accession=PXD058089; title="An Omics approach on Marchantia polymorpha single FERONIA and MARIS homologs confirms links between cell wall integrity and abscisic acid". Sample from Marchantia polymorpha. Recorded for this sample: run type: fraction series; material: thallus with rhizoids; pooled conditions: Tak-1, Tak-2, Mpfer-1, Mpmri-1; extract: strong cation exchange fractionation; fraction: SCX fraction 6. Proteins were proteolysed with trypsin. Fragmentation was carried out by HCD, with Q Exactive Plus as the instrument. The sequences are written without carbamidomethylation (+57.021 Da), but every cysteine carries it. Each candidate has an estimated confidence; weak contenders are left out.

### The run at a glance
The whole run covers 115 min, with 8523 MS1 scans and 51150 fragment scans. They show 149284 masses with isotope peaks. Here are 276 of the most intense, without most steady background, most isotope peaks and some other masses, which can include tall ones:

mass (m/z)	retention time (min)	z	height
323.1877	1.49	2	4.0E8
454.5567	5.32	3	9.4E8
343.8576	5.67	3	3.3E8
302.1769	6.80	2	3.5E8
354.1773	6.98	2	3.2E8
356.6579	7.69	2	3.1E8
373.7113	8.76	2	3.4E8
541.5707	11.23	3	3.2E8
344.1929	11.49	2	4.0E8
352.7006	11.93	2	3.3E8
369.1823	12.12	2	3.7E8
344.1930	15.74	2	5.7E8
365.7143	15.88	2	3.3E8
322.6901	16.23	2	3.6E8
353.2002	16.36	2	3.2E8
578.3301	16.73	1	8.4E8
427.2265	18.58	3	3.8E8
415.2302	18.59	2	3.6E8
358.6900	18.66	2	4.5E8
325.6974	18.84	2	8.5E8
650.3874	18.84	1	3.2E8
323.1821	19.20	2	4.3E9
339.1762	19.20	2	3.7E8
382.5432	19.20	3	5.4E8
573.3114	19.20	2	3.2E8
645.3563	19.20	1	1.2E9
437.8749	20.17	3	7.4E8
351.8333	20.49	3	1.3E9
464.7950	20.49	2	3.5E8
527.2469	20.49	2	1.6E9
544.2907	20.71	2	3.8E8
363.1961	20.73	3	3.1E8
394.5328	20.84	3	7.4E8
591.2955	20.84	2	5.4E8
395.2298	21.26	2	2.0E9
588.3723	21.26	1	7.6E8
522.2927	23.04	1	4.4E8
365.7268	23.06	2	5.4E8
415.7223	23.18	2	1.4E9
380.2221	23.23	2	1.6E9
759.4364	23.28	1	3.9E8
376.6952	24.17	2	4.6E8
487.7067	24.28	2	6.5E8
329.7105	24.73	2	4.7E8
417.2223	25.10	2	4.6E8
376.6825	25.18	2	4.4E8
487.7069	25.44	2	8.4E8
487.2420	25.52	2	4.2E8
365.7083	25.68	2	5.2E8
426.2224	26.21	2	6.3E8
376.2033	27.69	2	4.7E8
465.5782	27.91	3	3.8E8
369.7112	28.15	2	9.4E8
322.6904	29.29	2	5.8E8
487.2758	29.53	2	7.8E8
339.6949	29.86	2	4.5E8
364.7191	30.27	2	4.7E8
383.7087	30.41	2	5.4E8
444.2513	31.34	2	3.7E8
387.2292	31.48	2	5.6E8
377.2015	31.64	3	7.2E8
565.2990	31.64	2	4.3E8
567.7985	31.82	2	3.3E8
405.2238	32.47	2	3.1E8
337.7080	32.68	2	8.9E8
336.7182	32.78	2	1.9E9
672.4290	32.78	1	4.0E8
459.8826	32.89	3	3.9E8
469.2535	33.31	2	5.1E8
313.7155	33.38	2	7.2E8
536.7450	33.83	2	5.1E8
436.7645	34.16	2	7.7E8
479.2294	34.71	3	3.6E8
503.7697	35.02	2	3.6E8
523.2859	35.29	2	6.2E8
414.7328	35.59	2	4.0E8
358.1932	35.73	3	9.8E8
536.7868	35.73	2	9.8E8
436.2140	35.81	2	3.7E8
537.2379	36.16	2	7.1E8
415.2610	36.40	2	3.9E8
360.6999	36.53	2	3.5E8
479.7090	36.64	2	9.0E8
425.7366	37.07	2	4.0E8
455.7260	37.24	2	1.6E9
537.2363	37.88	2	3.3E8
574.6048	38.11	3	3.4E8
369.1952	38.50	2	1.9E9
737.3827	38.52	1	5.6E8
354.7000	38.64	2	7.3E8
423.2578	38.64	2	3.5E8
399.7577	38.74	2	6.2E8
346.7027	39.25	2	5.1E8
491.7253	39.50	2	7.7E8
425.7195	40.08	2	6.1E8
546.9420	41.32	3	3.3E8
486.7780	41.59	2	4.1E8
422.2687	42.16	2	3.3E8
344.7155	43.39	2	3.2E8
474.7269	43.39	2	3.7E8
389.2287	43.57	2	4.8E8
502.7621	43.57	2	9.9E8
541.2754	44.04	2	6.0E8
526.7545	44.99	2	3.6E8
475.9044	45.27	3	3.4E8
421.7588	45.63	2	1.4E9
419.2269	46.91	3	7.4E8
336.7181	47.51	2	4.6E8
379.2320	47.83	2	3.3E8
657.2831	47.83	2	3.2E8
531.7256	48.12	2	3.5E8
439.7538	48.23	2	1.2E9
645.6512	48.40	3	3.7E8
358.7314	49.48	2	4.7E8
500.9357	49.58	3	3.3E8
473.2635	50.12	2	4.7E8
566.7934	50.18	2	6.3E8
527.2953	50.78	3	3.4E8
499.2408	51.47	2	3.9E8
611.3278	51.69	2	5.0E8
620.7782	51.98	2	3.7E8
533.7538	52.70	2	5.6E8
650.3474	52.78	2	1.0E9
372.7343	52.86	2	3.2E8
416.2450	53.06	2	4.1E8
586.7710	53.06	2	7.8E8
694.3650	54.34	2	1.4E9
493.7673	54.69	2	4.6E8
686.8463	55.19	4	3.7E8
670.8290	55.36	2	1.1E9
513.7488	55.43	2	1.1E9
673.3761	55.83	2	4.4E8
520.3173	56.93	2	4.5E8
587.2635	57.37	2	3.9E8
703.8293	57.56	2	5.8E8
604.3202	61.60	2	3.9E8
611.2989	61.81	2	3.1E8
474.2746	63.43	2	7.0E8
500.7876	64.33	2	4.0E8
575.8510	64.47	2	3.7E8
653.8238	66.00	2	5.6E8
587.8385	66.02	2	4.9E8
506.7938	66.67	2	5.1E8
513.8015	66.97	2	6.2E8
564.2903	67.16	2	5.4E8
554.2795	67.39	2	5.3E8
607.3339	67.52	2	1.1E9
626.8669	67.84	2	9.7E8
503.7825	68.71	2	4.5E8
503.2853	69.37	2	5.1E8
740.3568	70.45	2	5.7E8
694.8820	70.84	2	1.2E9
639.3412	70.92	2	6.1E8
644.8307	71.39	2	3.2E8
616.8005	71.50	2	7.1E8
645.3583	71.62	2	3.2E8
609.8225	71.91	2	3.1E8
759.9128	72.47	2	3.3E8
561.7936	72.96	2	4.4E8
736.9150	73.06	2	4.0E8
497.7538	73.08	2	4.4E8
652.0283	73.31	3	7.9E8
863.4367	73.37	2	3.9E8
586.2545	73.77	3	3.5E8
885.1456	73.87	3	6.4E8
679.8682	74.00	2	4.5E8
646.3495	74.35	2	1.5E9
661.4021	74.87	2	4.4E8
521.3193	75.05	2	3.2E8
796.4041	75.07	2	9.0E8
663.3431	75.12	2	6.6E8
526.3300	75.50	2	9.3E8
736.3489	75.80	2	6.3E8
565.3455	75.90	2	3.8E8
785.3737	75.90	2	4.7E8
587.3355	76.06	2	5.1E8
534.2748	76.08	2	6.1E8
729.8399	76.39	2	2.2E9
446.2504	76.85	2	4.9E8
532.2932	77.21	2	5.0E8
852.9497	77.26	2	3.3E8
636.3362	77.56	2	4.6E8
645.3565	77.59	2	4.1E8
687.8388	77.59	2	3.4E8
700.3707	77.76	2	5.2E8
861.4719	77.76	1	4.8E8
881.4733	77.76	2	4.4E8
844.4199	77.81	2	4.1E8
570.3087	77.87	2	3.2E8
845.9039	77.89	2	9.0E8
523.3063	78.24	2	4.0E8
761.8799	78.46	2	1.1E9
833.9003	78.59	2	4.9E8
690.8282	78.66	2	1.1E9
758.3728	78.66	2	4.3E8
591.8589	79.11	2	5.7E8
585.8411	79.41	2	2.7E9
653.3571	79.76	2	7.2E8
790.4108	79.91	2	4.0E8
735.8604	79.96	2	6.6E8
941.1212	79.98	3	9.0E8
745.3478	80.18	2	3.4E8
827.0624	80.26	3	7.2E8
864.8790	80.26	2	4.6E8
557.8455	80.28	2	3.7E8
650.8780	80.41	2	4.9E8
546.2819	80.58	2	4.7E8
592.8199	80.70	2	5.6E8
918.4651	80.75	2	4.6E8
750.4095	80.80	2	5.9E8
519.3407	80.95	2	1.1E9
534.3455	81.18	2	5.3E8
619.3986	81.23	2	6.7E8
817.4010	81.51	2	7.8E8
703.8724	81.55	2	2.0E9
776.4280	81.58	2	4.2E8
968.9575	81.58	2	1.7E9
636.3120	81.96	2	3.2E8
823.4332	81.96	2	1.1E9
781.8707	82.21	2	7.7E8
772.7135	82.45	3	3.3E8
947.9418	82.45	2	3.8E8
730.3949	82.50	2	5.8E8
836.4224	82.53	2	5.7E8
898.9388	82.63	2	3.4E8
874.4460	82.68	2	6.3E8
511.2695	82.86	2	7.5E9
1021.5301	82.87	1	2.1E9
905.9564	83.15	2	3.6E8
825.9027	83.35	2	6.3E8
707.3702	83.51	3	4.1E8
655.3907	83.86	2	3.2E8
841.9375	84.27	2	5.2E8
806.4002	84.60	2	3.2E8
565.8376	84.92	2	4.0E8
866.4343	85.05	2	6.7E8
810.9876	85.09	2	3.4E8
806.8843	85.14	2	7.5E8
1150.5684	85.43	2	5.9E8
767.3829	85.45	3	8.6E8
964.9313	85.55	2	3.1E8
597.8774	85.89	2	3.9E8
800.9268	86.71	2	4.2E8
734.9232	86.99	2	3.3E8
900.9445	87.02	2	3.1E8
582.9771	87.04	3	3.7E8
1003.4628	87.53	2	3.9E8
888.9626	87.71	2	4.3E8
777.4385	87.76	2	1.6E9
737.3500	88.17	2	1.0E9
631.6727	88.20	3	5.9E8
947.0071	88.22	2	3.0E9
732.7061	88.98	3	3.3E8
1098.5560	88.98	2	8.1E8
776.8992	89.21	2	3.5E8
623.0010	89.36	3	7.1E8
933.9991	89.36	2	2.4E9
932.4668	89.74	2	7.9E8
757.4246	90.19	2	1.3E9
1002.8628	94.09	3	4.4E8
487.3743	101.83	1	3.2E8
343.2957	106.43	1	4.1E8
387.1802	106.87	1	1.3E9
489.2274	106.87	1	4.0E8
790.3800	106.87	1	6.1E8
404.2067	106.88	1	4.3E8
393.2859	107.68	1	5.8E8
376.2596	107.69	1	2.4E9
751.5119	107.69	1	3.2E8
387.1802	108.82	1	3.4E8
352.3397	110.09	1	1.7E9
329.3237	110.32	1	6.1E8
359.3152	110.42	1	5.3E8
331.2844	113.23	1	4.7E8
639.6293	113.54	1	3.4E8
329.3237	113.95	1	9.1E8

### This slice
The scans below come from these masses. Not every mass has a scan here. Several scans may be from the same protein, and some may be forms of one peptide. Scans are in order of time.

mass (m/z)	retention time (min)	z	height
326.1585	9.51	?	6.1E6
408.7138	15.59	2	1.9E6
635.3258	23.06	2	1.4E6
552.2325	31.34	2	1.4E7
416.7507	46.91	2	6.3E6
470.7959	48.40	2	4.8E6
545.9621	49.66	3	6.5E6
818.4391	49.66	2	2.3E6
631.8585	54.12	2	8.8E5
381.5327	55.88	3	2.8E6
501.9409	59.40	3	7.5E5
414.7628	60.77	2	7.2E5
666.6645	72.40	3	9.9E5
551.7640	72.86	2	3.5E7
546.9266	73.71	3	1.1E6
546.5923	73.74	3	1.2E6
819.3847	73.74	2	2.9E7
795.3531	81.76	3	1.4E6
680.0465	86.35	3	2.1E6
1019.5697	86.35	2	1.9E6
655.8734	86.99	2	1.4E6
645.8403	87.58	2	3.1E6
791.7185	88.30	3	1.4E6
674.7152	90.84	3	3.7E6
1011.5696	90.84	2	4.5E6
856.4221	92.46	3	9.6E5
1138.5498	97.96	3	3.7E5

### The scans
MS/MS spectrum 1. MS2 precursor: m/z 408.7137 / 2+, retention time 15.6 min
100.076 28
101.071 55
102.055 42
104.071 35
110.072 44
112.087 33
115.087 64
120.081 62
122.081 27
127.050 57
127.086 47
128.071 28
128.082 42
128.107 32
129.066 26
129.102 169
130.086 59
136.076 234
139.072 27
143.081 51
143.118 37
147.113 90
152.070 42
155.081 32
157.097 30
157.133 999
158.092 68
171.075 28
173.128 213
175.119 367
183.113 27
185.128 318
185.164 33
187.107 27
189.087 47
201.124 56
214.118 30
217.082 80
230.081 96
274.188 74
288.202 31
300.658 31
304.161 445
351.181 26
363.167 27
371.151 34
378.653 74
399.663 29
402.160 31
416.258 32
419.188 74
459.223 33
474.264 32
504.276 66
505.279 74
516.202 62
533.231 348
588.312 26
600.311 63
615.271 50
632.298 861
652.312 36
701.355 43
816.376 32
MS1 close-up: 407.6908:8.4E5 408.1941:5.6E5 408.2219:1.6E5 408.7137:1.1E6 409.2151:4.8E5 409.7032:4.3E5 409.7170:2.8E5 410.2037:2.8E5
Top candidate: AIVNDER (prob. 99%)
Protein: starch synthase (AXG93_4085s1320, A0A176WHZ6)
Fragment ions:
157.13	a2
632.30	y5
304.16	y2
175.12	y1
533.23	y4
185.13	b2
419.19	y3
158.09	y1-NH3
516.20	y4-NH3
615.27	y5-NH3
102.06	imm(E)
112.09	imm(R-NH3)
402.16	y3-NH3
214.12	internal VN

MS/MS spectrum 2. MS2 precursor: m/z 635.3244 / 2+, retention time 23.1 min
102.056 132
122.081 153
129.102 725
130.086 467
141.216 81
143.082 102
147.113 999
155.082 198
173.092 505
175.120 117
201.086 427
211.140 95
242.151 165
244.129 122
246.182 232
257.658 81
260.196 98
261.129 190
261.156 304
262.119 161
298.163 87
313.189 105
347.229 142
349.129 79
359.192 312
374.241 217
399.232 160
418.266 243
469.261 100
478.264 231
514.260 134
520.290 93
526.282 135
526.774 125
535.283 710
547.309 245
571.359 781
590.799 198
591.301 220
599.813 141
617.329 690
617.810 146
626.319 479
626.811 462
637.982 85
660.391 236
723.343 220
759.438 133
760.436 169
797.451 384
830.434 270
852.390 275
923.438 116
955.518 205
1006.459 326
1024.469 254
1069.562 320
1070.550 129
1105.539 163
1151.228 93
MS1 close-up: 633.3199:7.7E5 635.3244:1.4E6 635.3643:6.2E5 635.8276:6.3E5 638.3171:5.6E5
Top candidate: AENGTHLEATVK (prob. 99%)
Protein: starch synthase (AXG93_4085s1320, A0A176WHZ6)
Fragment ions:
147.11	y1
129.10	y1-H2O
535.28	y10++
173.09	a2
626.32	precursor-H2O++
130.09	y1-NH3
626.81	precursor-NH3++
201.09	b2
797.45	y7
1006.46	b10-H2O
1069.56	y10
852.39	b8
1024.47	b10
547.31	y5
418.27	y4
660.39	y6
246.18	y2
478.26	y9++
591.30	y11-NH3++
723.34	b7
955.52	y9
590.80	y11-H2O++
1105.54	b11-H2O
399.23	y7++
347.23	y3
599.81	y11++
526.28	y10-H2O++
102.06	imm(E)
526.77	y10-NH3++
469.26	y9-H2O++

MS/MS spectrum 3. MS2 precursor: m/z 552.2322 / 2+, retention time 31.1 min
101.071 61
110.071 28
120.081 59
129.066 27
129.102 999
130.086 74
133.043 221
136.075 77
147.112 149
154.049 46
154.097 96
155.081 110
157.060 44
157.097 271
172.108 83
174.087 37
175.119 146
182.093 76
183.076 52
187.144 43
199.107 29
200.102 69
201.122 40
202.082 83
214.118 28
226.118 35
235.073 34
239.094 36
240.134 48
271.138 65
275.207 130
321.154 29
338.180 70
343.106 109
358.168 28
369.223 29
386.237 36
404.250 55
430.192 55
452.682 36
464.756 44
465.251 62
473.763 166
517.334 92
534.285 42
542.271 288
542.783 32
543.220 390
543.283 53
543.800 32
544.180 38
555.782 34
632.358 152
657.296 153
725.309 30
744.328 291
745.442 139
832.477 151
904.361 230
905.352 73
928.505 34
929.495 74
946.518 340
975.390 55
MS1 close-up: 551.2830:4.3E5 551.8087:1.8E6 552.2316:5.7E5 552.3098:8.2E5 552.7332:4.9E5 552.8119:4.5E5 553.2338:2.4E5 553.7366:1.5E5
Top candidate: QACSDGFYR (prob. 99%)
Protein: Heme-binding protein 2 (AXG93_2931s1350, A0A176VX92)
Fragment ions:
543.22	precursor-H2O++
744.33	y6
542.27	y4
904.36	y7
133.04	imm(C(cam))
657.30	y5
175.12	y1
343.11	b3-NH3
172.11	a2
136.08	imm(Y)
182.09	b2-H2O
338.18	y2
200.10	b2
101.07	a1
120.08	imm(F)
975.39	y8
183.08	b2-NH3
544.18	b5-H2O
452.68	y7++
321.15	y2-NH3
Apparently also in the isolation window: GVNSLDIEKK, 2+, precursor 551.81. Ions: y1 147.11, b2 157.10, b3 271.14, y2 275.21, b4 358.17, y3 404.25, y4 517.33, y5 632.36, y6 745.44, y7 832.48, y8 946.52

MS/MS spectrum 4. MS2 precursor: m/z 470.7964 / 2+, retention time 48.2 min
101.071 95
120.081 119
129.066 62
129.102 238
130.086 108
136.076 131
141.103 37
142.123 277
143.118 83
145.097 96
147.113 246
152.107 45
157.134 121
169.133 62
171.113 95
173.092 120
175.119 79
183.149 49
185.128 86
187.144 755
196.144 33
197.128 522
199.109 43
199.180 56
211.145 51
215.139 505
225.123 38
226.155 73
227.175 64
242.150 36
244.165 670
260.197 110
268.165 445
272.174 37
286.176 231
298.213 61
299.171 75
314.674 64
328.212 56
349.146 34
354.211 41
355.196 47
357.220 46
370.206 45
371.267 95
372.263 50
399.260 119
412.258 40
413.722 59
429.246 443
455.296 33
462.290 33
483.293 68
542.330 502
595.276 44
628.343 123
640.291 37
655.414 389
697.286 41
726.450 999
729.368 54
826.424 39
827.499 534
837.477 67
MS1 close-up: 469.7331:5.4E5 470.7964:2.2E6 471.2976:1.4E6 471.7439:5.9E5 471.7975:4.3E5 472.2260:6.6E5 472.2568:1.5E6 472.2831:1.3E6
Top candidate: ITALIGQPK (prob. 99%)
Protein: starch synthase (AXG93_4085s1320, A0A176WHZ6)
Fragment ions:
726.45	y7
187.14	a2
244.17	y2
827.50	y8
197.13	b2-H2O
215.14	b2
542.33	y5
268.17	b3-H2O
429.25	y4
655.41	y6
147.11	y1
129.10	y1-H2O
286.18	b3
157.13	internal AL-CO
173.09	internal TA
399.26	b4
130.09	y1-NH3
145.10	internal TA-CO
371.27	a4
171.11	internal IG
101.07	imm(Q)
185.13	internal AL
143.12	internal IG-CO
299.17	internal IGQ
226.16	y2-H2O
227.18	internal LI
298.21	internal ALI
328.21	y6++
199.18	internal LI-CO
355.20	y3-NH3
354.21	y3-H2O
412.26	internal LIGQ

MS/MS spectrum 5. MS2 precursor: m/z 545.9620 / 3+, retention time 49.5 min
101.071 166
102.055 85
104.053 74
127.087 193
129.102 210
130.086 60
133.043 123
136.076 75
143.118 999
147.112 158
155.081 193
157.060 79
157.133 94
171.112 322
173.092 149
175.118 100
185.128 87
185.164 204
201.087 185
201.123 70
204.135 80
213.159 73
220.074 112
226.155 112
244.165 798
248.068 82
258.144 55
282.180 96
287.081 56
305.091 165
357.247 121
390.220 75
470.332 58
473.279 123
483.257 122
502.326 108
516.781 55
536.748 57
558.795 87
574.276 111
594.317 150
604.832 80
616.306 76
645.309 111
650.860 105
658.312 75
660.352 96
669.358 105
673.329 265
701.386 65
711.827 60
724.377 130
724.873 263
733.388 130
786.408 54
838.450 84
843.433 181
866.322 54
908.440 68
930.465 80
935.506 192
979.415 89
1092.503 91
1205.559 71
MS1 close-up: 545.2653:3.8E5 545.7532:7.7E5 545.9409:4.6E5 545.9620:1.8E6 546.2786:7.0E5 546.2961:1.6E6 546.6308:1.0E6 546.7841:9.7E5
Top candidate: AVQESGHNTEIILPK (prob. 99%)
Protein: starch synthase (AXG93_4085s1320, A0A176WHZ6)
Fragment ions:
143.12	a2
244.17	y2
171.11	b2
724.87	y13-NH3++
129.10	y1-H2O
101.07	imm(Q)
147.11	y1
733.39	y13++
724.38	y13-H2O++
357.25	y3
226.16	y2-H2O
669.36	y12++
660.35	y12-H2O++
102.06	imm(E)
604.83	y11++
130.09	y1-NH3
470.33	y4
Apparently also in the isolation window: CSGLGPEWGK, 2+, precursor 545.75. Ions: y2 204.14, b2 248.07, b3 305.09, y5 616.31, y6 673.33, y7 786.41, y8 843.43, y9 930.47

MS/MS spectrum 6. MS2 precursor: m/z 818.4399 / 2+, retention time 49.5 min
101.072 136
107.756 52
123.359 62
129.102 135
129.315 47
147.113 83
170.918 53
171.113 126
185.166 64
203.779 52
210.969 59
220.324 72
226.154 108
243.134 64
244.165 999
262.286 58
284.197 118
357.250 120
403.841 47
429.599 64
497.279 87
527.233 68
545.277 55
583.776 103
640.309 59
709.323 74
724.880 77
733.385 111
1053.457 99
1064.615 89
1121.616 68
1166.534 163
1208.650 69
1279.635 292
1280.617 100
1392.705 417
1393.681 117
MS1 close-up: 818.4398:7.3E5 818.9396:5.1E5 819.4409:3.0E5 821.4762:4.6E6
The same neutral mass as scan 5, at another charge and at about the same time. The peaks in common include scan 5's b2, y1, y2, y3 and y13++.
Top candidate: AVQESGHNTEIILPK (prob. 99%)
Protein: starch synthase (AXG93_4085s1320, A0A176WHZ6)
Fragment ions:
244.17	y2
1392.71	b13
1279.64	b12
1166.53	b11
101.07	imm(Q)
129.10	y1-H2O
171.11	b2
357.25	y3
733.39	y13++
226.15	y2-H2O
583.78	b11++
1053.46	b10
1064.62	y9
147.11	y1
724.88	y13-NH3++
709.32	b7
1208.65	y11
527.23	b10++
1121.62	y10
243.13	internal EI
640.31	b12++

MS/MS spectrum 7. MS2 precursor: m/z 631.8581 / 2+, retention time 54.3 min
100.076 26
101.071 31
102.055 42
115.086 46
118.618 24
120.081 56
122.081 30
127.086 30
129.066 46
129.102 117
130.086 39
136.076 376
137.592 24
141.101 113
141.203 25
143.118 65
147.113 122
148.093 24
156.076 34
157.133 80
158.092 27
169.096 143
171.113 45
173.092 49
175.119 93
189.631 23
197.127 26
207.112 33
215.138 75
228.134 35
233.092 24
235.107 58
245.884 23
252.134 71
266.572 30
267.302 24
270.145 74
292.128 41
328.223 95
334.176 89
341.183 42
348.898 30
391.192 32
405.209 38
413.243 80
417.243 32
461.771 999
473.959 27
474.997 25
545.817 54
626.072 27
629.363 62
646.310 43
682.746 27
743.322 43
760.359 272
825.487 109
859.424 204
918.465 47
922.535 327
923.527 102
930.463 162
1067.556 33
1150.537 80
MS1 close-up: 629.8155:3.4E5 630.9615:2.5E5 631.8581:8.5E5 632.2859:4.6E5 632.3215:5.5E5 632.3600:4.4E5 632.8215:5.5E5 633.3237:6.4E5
Top candidate: ATPAPPVGPALGSK (prob. 80%); alternatively other (prob. 20%)
Protein: Large ribosomal subunit protein uL11c (AXG93_2035s1510, A0A176VQ30), if the peptide is right
Fragment ions:
461.77	y10++
922.54	y10
147.11	y1
129.10	y1-H2O
825.49	y9
413.24	y9++
270.15	b3
252.13	b3-H2O
629.36	y7
545.82	y12++
173.09	b2
341.18	b4
130.09	y1-NH3
Apparently also in the isolation window: LGYAVNNDLER, 2+, precursor 632.32. Ions: b2 171.11, y1 175.12, b3 334.18, y3 417.24, y6 760.36, y7 859.42, y8 930.46

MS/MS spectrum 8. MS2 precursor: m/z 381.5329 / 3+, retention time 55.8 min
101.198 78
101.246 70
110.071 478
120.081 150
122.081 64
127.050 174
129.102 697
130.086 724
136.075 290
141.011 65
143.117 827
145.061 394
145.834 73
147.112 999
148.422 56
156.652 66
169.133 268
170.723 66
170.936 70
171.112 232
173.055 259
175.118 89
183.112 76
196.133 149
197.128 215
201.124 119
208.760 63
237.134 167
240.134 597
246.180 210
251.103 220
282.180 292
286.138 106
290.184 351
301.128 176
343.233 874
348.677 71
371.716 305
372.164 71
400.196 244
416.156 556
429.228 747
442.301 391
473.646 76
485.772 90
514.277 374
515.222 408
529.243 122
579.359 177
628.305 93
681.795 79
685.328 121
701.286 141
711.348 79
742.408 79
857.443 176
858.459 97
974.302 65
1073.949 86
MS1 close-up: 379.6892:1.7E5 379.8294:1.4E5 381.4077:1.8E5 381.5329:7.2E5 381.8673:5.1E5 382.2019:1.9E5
Top candidate: N[Deamidated]GLDYHVPVK (prob. 99%)
Protein: starch synthase (AXG93_4085s1320, A0A176WHZ6)
Fragment ions:
147.11	y1
343.23	y3
143.12	internal GL-CO
429.23	y7++
130.09	y1-NH3
129.10	y1-H2O
416.16	internal DYH
110.07	imm(H)
515.22	internal DYHV
145.06	a2
442.30	y4
514.28	y9++
290.18	y5++
371.72	y6++
136.08	imm(Y)
169.13	internal VP-CO
173.06	b2
400.20	internal YHV
171.11	internal GL
197.13	internal VP
246.18	y2
579.36	y5
857.44	y7
301.13	internal YH
237.13	internal HV
701.29	b6
286.14	b3
485.77	y8++

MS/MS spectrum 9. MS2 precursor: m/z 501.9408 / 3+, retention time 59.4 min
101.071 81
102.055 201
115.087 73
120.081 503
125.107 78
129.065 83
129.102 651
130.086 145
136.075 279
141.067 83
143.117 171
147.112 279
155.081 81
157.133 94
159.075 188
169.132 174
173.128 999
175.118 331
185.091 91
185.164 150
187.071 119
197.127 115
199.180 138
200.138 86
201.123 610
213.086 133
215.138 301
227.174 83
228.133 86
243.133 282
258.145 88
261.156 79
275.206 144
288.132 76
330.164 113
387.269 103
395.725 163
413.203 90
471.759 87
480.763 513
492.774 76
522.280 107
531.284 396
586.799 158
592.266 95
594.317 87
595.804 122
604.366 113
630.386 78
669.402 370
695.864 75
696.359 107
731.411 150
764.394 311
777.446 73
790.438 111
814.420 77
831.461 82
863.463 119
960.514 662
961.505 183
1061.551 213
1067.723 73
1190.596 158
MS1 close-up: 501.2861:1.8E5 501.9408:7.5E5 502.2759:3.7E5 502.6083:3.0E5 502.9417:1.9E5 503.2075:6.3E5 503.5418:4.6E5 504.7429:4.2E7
Top candidate: LSIETPVCTVEKK (prob. 99%)
Protein: Heme-binding protein 2 (AXG93_2931s1350, A0A176VX92)
Fragment ions:
173.13	a2
960.51	y8
129.10	y1-H2O
201.12	b2
480.76	y8++
531.28	y9++
764.39	y6
215.14	internal IE-CO
243.13	internal IE
147.11	y1
1061.55	y9
102.06	imm(E)
169.13	internal PV-CO
1190.60	y10
586.80	y10-H2O++
130.09	y1-NH3
275.21	y2
595.80	y10++
863.46	y7
197.13	internal PV
604.37	y5
330.16	internal SIE
696.36	y12++ iso1
522.28	y9-H2O++
258.15	internal EK
471.76	y8-H2O++
695.86	y12++

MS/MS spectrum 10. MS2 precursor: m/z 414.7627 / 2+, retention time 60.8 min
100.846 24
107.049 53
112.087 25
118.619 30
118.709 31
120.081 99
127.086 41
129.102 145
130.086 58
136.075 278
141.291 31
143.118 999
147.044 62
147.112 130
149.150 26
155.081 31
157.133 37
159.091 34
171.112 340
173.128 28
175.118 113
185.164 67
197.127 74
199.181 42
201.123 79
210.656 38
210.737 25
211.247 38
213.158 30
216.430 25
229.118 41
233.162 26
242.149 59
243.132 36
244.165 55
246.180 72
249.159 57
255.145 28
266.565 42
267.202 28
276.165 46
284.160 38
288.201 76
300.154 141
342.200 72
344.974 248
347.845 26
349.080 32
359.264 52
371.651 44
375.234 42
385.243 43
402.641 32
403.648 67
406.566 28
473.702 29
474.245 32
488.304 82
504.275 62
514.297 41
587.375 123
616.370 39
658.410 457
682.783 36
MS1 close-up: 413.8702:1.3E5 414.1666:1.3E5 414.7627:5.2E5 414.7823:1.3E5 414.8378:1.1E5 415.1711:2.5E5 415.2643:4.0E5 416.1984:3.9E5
Top candidate: GLAVELVK (prob. 99%)
Protein: Cytochrome c oxidase assembly factor 5 (Mp_6g02660, A0AAF6BMU9)
Fragment ions:
143.12	a2
658.41	y6
171.11	b2
129.10	y1-H2O
300.15	internal AVE
147.11	y1
587.38	y5
488.30	y4
201.12	internal VE-CO
246.18	y2
342.20	internal VEL
185.16	internal LV-CO
242.15	b3
130.09	y1-NH3
359.26	y3
229.12	internal VE
243.13	internal EL
213.16	internal LV

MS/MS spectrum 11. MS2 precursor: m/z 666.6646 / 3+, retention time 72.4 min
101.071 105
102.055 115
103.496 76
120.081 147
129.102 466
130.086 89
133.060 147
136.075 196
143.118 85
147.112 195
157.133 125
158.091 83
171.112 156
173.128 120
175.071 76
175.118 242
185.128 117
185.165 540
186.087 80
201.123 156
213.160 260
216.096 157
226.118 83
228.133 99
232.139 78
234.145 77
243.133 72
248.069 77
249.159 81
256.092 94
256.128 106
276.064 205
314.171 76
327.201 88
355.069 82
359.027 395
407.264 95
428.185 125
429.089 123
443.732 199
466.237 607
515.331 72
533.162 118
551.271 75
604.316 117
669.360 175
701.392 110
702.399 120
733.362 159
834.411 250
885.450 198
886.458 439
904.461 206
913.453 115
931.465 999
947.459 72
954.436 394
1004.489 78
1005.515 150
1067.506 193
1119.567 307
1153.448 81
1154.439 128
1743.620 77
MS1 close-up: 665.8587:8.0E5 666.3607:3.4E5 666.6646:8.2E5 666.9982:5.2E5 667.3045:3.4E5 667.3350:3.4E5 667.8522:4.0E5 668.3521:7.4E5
Top candidate: DCAGEKPPVIPTECVGLR (prob. 99%)
Protein: Cytochrome c oxidase assembly factor 5 (Mp_6g02660, A0AAF6BMU9)
Fragment ions:
931.47	y8
466.24	y8++
954.44	b9
834.41	y7
175.12	y1
276.06	b2
1067.51	b10
669.36	y12++
733.36	y6
428.19	b8++
533.16	b5
604.32	y5
102.06	imm(E)
913.45	y8-H2O
407.26	internal PPVI
158.09	y1-NH3
248.07	a2

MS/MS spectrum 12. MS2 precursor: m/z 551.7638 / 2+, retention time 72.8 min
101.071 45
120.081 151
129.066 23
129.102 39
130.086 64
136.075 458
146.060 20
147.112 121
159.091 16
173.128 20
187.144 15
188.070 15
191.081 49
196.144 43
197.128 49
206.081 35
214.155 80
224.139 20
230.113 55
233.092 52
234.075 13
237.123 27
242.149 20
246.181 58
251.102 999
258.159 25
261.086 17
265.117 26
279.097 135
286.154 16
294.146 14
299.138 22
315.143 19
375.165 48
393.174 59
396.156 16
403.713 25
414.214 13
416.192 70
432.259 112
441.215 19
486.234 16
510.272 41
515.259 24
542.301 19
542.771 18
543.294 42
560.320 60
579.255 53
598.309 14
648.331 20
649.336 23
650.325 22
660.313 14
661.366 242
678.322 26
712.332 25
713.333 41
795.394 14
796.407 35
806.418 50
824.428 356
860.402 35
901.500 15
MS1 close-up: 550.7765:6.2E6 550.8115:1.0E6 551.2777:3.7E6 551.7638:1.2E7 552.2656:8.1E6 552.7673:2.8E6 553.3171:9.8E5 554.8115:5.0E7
Top candidate: DYYTQWVK (prob. 99%)
Protein: Heme-binding protein 2 (AXG93_2931s1350, A0A176VX92)
Fragment ions:
251.10	a2
136.08	imm(Y)
824.43	y6
661.37	y5
279.10	b2
147.11	y1
432.26	y3
416.19	internal TQW
130.09	y1-NH3
560.32	y4
393.17	internal YTQ
246.18	y2
230.11	internal TQ
579.26	internal YTQW
806.42	y6-H2O
375.17	internal YTQ-H2O
101.07	imm(Q)
543.29	y4-NH3
129.10	y1-H2O
237.12	internal YT-CO
265.12	internal YT
403.71	y6-H2O++
258.16	internal WV-CO
515.26	internal TQWV
315.14	internal QW
261.09	b2-H2O
286.15	internal WV
159.09	imm(W)
414.21	internal QWV

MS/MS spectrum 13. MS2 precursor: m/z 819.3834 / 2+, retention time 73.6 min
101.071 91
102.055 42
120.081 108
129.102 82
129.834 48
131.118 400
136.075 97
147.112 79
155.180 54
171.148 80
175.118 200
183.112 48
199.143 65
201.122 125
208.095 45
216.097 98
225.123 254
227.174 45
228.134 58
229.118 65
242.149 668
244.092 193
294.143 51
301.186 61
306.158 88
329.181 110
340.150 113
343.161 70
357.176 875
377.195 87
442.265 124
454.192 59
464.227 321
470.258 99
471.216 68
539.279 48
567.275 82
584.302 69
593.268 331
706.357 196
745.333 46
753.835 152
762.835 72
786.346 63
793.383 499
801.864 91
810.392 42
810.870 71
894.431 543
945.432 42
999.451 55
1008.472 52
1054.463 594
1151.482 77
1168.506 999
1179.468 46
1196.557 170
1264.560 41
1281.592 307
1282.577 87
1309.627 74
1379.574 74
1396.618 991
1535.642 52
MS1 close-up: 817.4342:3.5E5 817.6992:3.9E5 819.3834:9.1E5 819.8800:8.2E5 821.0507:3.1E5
Top candidate: LQDLNCTSIESAMR (prob. 99%)
Protein: Large ribosomal subunit protein uL11c (AXG93_2035s1510, A0A176VQ30)
Fragment ions:
1168.51	y10
1396.62	y12
357.18	b3
242.15	b2
1054.46	y9
894.43	y8
793.38	y7
593.27	y5
464.23	y4
1281.59	y11
225.12	b2-NH3
175.12	y1
706.36	y6
244.09	internal QD
753.84	y13-H2O++
201.12	internal SI
442.27	a4
340.15	b3-NH3
329.18	a3
470.26	b4
216.10	internal QD-CO
101.07	imm(Q)
306.16	y2
377.20	y3
567.28	b5-NH3
1151.48	y10-NH3
762.84	y13++
810.87	precursor-NH3++
343.16	internal DLN
584.30	b5
471.22	internal QDLN
229.12	internal DL
228.13	internal LN
183.11	internal SI-H2O
102.06	imm(E)
1264.56	y11-NH3

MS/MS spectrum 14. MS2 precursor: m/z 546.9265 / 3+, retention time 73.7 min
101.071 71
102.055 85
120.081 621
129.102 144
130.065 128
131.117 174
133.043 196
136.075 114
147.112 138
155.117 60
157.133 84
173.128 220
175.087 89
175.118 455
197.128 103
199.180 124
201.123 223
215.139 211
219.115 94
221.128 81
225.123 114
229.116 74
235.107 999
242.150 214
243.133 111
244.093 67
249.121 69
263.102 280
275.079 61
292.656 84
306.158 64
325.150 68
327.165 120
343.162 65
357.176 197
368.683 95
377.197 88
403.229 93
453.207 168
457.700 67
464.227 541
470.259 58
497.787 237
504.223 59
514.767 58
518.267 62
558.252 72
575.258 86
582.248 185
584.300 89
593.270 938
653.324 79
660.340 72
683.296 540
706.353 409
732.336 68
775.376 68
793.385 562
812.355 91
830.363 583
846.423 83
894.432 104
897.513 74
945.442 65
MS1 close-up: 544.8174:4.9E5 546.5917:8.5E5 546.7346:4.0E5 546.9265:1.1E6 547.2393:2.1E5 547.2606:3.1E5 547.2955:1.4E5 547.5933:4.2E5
Top candidate: LQDLNCTSIESAMR with an M+1 precursor (prob. 99%)
Protein: Large ribosomal subunit protein uL11c (AXG93_2035s1510, A0A176VQ30)
Fragment ions:
593.27	y5
793.39	y7
464.23	y4
175.12	y1
706.35	y6
242.15	b2
357.18	b3
133.04	imm(C(cam))
225.12	b2-NH3
894.43	y8
584.30	b5
377.20	y3
575.26	y5-H2O
102.06	imm(E)
101.07	imm(Q)
775.38	y7-H2O
343.16	internal DLN
306.16	y2
470.26	b4

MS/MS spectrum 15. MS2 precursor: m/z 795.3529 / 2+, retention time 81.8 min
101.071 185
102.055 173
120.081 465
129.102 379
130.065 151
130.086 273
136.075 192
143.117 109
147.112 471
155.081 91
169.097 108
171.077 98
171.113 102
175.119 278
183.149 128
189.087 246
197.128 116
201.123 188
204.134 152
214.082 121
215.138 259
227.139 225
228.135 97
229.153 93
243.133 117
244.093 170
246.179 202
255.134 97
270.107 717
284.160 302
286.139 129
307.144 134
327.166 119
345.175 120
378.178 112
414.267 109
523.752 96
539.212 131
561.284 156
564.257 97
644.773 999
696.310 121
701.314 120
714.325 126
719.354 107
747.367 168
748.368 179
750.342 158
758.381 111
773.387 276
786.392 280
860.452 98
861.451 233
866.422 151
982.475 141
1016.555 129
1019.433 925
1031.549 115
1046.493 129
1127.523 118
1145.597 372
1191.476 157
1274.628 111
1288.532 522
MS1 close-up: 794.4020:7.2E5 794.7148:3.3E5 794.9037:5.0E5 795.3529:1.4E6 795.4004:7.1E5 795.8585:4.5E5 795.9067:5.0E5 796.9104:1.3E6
Top candidate: TSLPGDPGDWWACK (prob. 99%)
Protein: starch synthase (AXG93_4085s1320, A0A176WHZ6)
Fragment ions:
644.77	y11++
1019.43	y8
270.11	internal PGD
1288.53	y11
147.11	y1
129.10	y1-H2O
284.16	b3-H2O
130.09	y1-NH3
189.09	b2
750.34	y5
1191.48	y10
307.14	y2
539.21	internal PGDPGD
701.31	y12++
378.18	y3
171.08	b2-H2O
564.26	y4

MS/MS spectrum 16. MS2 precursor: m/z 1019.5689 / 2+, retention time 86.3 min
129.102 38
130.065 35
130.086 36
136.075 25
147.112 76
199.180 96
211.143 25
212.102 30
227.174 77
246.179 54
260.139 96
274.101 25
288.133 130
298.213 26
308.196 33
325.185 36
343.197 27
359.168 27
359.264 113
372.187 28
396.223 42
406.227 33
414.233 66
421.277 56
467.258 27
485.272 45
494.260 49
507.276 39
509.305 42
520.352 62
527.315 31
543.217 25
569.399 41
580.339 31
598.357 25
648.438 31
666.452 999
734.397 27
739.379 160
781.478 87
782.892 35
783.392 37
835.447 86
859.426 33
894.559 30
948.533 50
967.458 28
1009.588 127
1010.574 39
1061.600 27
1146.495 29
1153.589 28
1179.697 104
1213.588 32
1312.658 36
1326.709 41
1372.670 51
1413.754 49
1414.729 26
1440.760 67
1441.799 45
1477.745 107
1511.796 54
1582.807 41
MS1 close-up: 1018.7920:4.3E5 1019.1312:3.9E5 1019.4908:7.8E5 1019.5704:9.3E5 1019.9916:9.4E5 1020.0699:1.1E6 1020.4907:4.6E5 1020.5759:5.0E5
Top candidate: IIAGTAANM[Oxidation]GIDIDPPILVK (prob. 99%)
Protein: Large ribosomal subunit protein uL11c (AXG93_2035s1510, A0A176VQ30)
Fragment ions:
666.45	y6
1009.59	y9
359.26	y3
1179.70	y11
199.18	a2
781.48	y7
227.17	b2
147.11	y1
1440.76	y13
421.28	internal PPIL
246.18	y2
1511.80	y14
1372.67	b14
509.31	b6-H2O
569.40	y5
1326.71	y12
129.10	y1-H2O
130.09	y1-NH3
859.43	b9
308.20	internal PPI
580.34	b7-H2O
527.32	b6
894.56	y8
343.20	internal IAGT
298.21	b3
211.14	internal PI
598.36	b7
Apparently also in the isolation window: TWADSPGDM[Oxidation]ILTNLTTGTK, 2+, precursor 1019.49. Ions: b2 288.13, b3 359.17, y4 406.23, y5 507.28, y7 734.40, y8 835.45, y9 948.53, y14 1477.75

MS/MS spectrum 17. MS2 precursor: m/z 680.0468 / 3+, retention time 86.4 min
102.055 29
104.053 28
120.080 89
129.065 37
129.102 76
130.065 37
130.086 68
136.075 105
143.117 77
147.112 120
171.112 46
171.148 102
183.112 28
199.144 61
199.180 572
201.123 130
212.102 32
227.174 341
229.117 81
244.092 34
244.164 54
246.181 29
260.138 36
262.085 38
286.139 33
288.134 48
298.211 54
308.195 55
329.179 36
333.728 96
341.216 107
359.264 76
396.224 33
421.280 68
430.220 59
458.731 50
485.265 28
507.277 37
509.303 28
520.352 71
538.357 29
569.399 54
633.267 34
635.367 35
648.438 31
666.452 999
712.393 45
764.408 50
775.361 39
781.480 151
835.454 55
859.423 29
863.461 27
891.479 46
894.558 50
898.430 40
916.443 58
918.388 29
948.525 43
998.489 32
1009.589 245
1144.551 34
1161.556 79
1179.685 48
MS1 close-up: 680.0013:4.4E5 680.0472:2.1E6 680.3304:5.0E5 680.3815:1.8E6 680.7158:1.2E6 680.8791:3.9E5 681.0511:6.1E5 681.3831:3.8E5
The same neutral mass as scan 16, at another charge and at about the same time. Shared peaks include that scan's y2, y3, y5, y6, y7, y8, y9 and y11.
Top candidate: IIAGTAANM[Oxidation]GIDIDPPILVK (prob. 99%)
Protein: Large ribosomal subunit protein uL11c (AXG93_2035s1510, A0A176VQ30)
Fragment ions:
666.45	y6
199.18	a2
227.17	b2
1009.59	y9
781.48	y7
201.12	internal ID-CO
147.11	y1
333.73	y6++
229.12	internal ID
143.12	internal GI-CO
359.26	y3
129.10	y1-H2O
421.28	internal PPIL
130.09	y1-NH3
916.44	b10
308.20	internal PPI
298.21	b3
569.40	y5
894.56	y8
1179.69	y11
171.11	internal GI
712.39	b8
898.43	b10-H2O
262.09	internal NM[Oxidation]
129.07	internal AG
1144.55	b12
286.14	internal GID
859.42	b9
246.18	y2
104.05	imm(M)
509.30	b6-H2O

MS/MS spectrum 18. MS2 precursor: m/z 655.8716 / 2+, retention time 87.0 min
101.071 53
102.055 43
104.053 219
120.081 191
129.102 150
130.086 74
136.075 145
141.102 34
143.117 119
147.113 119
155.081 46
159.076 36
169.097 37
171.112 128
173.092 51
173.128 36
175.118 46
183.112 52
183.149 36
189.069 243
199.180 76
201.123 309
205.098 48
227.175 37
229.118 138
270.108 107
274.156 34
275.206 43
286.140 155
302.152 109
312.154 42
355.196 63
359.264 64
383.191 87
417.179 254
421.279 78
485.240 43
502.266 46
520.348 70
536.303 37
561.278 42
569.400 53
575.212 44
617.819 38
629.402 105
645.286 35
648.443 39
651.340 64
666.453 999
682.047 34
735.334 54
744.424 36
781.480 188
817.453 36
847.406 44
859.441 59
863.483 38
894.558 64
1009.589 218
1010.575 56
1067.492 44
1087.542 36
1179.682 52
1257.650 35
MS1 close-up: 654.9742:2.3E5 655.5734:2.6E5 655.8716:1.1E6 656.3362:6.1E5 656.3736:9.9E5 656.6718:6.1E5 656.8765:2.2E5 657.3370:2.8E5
Compared with scan 17, this peptide measures about 727.39 Da lighter. The peaks in common include scan 17's y1, y3, y5, y6, y7, y8 and y9.
Top candidate: MGIDIDPPILVK (prob. 99%)
Protein: Large ribosomal subunit protein uL11c (AXG93_2035s1510, A0A176VQ30)
Fragment ions:
666.45	y6
201.12	internal ID-CO
417.18	b4
189.07	b2
104.05	imm(M)
1009.59	y9
781.48	y7
286.14	internal GID
129.10	y1-H2O
229.12	internal ID
171.11	internal GI
147.11	y1
143.12	internal GI-CO
302.15	b3
421.28	internal PPIL
199.18	internal IL-CO
130.09	y1-NH3
520.35	internal PPILV
359.26	y3
894.56	y8
569.40	y5
227.18	internal IL
645.29	b6
274.16	a3

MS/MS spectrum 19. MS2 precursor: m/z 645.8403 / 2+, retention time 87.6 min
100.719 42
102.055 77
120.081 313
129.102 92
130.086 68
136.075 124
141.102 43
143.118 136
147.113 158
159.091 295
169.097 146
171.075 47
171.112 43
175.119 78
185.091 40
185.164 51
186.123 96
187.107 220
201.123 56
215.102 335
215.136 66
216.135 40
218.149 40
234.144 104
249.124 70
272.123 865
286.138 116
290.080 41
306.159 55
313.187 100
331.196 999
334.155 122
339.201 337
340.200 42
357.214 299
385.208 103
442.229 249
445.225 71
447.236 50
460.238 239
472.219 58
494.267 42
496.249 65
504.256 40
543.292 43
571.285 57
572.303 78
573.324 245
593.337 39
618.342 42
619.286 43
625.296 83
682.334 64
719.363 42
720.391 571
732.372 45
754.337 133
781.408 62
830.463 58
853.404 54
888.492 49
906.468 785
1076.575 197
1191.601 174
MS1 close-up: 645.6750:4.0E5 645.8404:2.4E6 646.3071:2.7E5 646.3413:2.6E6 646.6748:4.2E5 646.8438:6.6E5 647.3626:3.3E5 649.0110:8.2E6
Top candidate: VDGLWFIEPSK (prob. 99%)
Protein: starch synthase (AXG93_4085s1320, A0A176WHZ6)
Fragment ions:
331.20	y3
272.12	b3
906.47	y7
720.39	y6
215.10	b2
120.08	imm(F)
357.21	a4
159.09	imm(W)
442.23	y4-H2O
573.32	y5
460.24	y4
187.11	a2
1076.58	y9
1191.60	y10
147.11	y1
143.12	internal GL-CO
334.16	internal WF
286.14	internal DGL
234.14	y2
385.21	b4
313.19	y3-H2O
129.10	y1-H2O
102.06	imm(E)
445.23	y7-NH3++
130.09	y1-NH3
472.22	internal DGLW
571.29	b5
306.16	internal WF-CO
447.24	internal LWF
171.11	internal GL
543.29	a5
504.26	internal GLWF
216.14	y2-H2O
185.09	internal PS

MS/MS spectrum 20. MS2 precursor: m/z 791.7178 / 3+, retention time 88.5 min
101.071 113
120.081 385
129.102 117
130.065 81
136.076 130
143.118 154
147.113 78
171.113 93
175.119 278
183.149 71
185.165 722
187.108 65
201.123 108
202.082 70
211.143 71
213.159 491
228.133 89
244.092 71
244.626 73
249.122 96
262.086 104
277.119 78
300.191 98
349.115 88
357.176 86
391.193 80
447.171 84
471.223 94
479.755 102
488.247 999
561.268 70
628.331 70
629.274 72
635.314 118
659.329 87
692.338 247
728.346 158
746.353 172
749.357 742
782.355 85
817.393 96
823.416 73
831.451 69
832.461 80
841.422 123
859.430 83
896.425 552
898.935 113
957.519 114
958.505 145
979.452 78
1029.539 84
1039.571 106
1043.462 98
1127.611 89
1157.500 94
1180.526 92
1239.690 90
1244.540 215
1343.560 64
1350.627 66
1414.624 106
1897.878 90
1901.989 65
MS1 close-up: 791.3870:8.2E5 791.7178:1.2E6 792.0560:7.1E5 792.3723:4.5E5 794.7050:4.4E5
Top candidate: IVSTEESLVAVSNM[Oxidation]FGGFPSER with an M+1 precursor (prob. 99%)
Protein: Heme-binding protein 2 (AXG93_2931s1350, A0A176VX92)
Fragment ions:
488.25	y4
749.36	y7
185.17	a2
896.43	y8
213.16	b2
120.08	imm(F)
175.12	y1
692.34	y6
1244.54	y11
746.35	b7
728.35	b7-H2O
143.12	internal VA-CO
958.51	b9
841.42	b8-H2O
635.31	y5
201.12	internal SL
1414.62	y13
262.09	internal NM[Oxidation]
300.19	b3
1043.46	y9
471.22	y4-NH3
1157.50	y10
171.11	internal VA
349.12	internal SNM[Oxidation]
659.33	b6
447.17	internal STEE
1029.54	b10
859.43	b8
391.19	y3
244.63	y4++
202.08	internal SN
187.11	internal VS

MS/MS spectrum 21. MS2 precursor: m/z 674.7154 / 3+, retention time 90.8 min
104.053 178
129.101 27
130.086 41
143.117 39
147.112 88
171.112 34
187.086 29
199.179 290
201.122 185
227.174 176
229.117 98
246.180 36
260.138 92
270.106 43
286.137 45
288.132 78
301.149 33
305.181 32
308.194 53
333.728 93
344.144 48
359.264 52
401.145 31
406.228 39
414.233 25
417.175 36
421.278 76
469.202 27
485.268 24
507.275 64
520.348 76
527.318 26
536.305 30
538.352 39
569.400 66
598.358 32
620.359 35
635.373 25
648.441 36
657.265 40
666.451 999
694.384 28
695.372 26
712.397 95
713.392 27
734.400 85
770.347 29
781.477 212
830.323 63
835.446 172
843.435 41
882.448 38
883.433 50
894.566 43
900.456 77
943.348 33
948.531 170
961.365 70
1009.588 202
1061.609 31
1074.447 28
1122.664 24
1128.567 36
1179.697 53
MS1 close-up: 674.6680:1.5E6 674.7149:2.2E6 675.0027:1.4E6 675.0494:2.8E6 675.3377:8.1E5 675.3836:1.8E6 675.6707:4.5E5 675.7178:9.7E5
Relative to scan 17, this peptide measures about 15.99 Da lighter. Recurring here: scan 17's y3, y5, y6, y6++, y7, y8, y9 and y11. Moved by the same mass: scan 17's b9 to 843.44, b10 to 900.46, b12 to 1128.57.
Top candidate: IIAGTAANMGIDIDPPILVK (prob. 99%)
Protein: Large ribosomal subunit protein uL11c (AXG93_2035s1510, A0A176VQ30)
Fragment ions:
666.45	y6
199.18	a2
781.48	y7
1009.59	y9
201.12	internal ID-CO
104.05	imm(M)
227.17	b2
229.12	internal ID
712.40	b8
333.73	y6++
147.11	y1
900.46	b10
520.35	internal PPILV
421.28	internal PPIL
569.40	y5
308.19	internal PPI
1179.70	y11
359.26	y3
883.43	b10-NH3
344.14	internal DID
286.14	internal GID
894.57	y8
130.09	y1-NH3
843.44	b9
143.12	internal GI-CO
882.45	b10-H2O
417.18	internal MGID
246.18	y2
1128.57	b12
171.11	internal GI
301.15	internal AGTA
598.36	b7
694.38	b8-H2O
129.10	y1-H2O
695.37	b8-NH3
527.32	b6
1122.66	y10

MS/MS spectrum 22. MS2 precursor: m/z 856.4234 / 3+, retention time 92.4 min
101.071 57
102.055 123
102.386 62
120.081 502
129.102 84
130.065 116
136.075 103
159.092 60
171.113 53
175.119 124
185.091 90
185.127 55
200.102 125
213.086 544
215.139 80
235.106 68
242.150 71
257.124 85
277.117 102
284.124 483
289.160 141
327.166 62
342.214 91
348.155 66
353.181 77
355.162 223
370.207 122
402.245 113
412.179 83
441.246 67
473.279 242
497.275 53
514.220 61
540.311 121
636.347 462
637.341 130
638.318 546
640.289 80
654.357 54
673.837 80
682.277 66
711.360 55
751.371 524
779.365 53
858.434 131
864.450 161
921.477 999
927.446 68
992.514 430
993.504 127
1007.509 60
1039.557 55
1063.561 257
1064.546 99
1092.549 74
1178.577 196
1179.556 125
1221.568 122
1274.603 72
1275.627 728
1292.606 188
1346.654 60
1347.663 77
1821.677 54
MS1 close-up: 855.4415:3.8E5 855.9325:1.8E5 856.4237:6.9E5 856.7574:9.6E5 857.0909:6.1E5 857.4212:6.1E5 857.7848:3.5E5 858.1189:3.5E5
Top candidate: AQGLAVNGFSFEAPDAAGLDYALNR (prob. 99%)
Protein: starch synthase (AXG93_4085s1320, A0A176WHZ6)
Fragment ions:
921.48	y8
1275.63	y12
638.32	y12++
213.09	internal PD
751.37	y6
120.08	imm(F)
284.12	internal APD
636.35	y5
992.51	y9
1063.56	y10
473.28	y4
355.16	internal APDA
1178.58	y11
1292.61	b13
864.45	y7
289.16	y2
858.43	b9
200.10	b2
175.12	y1
102.06	imm(E)
370.21	b4
540.31	b6
402.25	y3
136.08	imm(Y)
277.12	internal FE
1064.55	a11
342.21	a4
185.09	internal PD-CO
257.12	b3
412.18	internal PDAAG
673.84	y13++
353.18	b4-NH3
1347.66	y13 iso1
1092.55	b11
1274.60	b13-H2O
242.15	internal GLA
235.11	internal FS
441.25	b5
348.16	internal FEA
1346.65	y13
101.07	imm(Q)
185.13	internal LA
654.36	b7
171.11	internal GL

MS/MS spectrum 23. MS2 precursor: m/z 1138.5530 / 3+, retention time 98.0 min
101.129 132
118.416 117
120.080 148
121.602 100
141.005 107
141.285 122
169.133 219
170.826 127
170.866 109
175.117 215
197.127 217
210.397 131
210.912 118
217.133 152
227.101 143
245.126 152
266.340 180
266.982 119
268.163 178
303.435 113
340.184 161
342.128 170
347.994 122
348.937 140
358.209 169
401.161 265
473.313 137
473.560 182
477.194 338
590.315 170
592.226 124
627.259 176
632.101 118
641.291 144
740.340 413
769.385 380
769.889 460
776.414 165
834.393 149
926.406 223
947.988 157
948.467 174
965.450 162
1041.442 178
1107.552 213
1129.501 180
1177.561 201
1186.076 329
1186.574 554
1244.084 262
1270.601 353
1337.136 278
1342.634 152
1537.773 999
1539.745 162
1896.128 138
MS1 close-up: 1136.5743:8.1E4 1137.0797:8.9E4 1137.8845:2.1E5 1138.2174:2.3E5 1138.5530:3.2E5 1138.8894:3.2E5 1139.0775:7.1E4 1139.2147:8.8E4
Top candidate: N[Deamidated]GIDPEIWDPYTDPFIPVAYTTESVTEGKR with an M+2 precursor (prob. 90%)
Protein: starch synthase (AXG93_4085s1320, A0A176WHZ6)
Fragment ions:
1537.77	y14
1186.57	y21++ iso1
769.89	y14++ iso1
740.34	b7
769.39	y14++
1270.60	y11
477.19	internal DPYT
1186.08	y21++
401.16	b4
926.41	b8
175.12	y1
1107.55	y10
1177.56	y21-NH3++
268.16	internal PVA
1041.44	b9
627.26	b6
342.13	internal DPE
590.32	y5
358.21	internal PFI
776.41	y7
340.18	internal PEI
947.99	y17++
120.08	imm(F)

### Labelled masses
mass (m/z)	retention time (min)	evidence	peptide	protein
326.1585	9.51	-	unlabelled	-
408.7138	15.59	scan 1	AIVNDER	starch synthase (A0A176WHZ6)
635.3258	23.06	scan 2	AENGTHLEATVK	starch synthase (A0A176WHZ6)
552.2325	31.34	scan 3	QACSDGFYR	Heme-binding protein 2 (A0A176VX92)
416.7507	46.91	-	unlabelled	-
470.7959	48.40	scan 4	ITALIGQPK	starch synthase (A0A176WHZ6)
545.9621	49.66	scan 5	AVQESGHNTEIILPK	starch synthase (A0A176WHZ6)
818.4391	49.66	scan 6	AVQESGHNTEIILPK	starch synthase (A0A176WHZ6)
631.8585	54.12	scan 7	ATPAPPVGPALGSK (uncertain)	Large ribosomal subunit protein uL11c (A0A176VQ30), if the peptide is right
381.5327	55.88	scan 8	N[Deamidated]GLDYHVPVK	starch synthase (A0A176WHZ6)
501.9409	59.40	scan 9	LSIETPVCTVEKK	Heme-binding protein 2 (A0A176VX92)
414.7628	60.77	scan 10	GLAVELVK	Cytochrome c oxidase assembly factor 5 (A0AAF6BMU9)
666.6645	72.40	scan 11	DCAGEKPPVIPTECVGLR	Cytochrome c oxidase assembly factor 5 (A0AAF6BMU9)
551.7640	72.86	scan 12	DYYTQWVK	Heme-binding protein 2 (A0A176VX92)
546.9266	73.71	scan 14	LQDLNCTSIESAMR with an M+1 precursor	Large ribosomal subunit protein uL11c (A0A176VQ30)
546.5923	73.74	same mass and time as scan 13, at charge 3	LQDLNCTSIESAMR	Large ribosomal subunit protein uL11c (A0A176VQ30)
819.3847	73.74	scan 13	LQDLNCTSIESAMR	Large ribosomal subunit protein uL11c (A0A176VQ30)
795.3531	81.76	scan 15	TSLPGDPGDWWACK	starch synthase (A0A176WHZ6)
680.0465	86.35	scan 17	IIAGTAANM[Oxidation]GIDIDPPILVK	Large ribosomal subunit protein uL11c (A0A176VQ30)
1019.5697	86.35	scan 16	IIAGTAANM[Oxidation]GIDIDPPILVK	Large ribosomal subunit protein uL11c (A0A176VQ30)
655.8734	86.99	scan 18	MGIDIDPPILVK	Large ribosomal subunit protein uL11c (A0A176VQ30)
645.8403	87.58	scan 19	VDGLWFIEPSK	starch synthase (A0A176WHZ6)
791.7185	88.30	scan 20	IVSTEESLVAVSNM[Oxidation]FGGFPSER with an M+1 precursor	Heme-binding protein 2 (A0A176VX92)
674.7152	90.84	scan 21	IIAGTAANMGIDIDPPILVK	Large ribosomal subunit protein uL11c (A0A176VQ30)
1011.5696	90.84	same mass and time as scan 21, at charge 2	IIAGTAANMGIDIDPPILVK	Large ribosomal subunit protein uL11c (A0A176VQ30)
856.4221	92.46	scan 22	AQGLAVNGFSFEAPDAAGLDYALNR	starch synthase (A0A176WHZ6)
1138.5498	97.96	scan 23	N[Deamidated]GIDPEIWDPYTDPFIPVAYTTESVTEGKR with an M+2 precursor	starch synthase (A0A176WHZ6)

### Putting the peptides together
- Scans 1, 2, 4, 5, 6, 8, 15, 19, 22 and 23: 9 peptides of starch synthase (AXG93_4085s1320, A0A176WHZ6). These scans cover residues 281-289, 311-324, 414-420, 434-444, 632-643, 670-679, 716-730, 904-933 and 1080-1104 of its 1161 residues.
- Scans 3, 9, 12 and 20: 4 peptides of Heme-binding protein 2 (AXG93_2931s1350, A0A176VX92). These scans cover residues 53-65, 92-100 and 158-187 of its 227 residues.
- Scans 10 and 11: 2 peptides of Cytochrome c oxidase assembly factor 5 (Mp_6g02660, A0AAF6BMU9). These scans cover residues 7-14 and 31-48 of its 71 residues.
- Scans 13, 14, 16, 17, 18 and 21: 3 peptides of Large ribosomal subunit protein uL11c (AXG93_2035s1510, A0A176VQ30). These scans cover residues 191-224 of its 230 residues. Scan 7 may belong here too.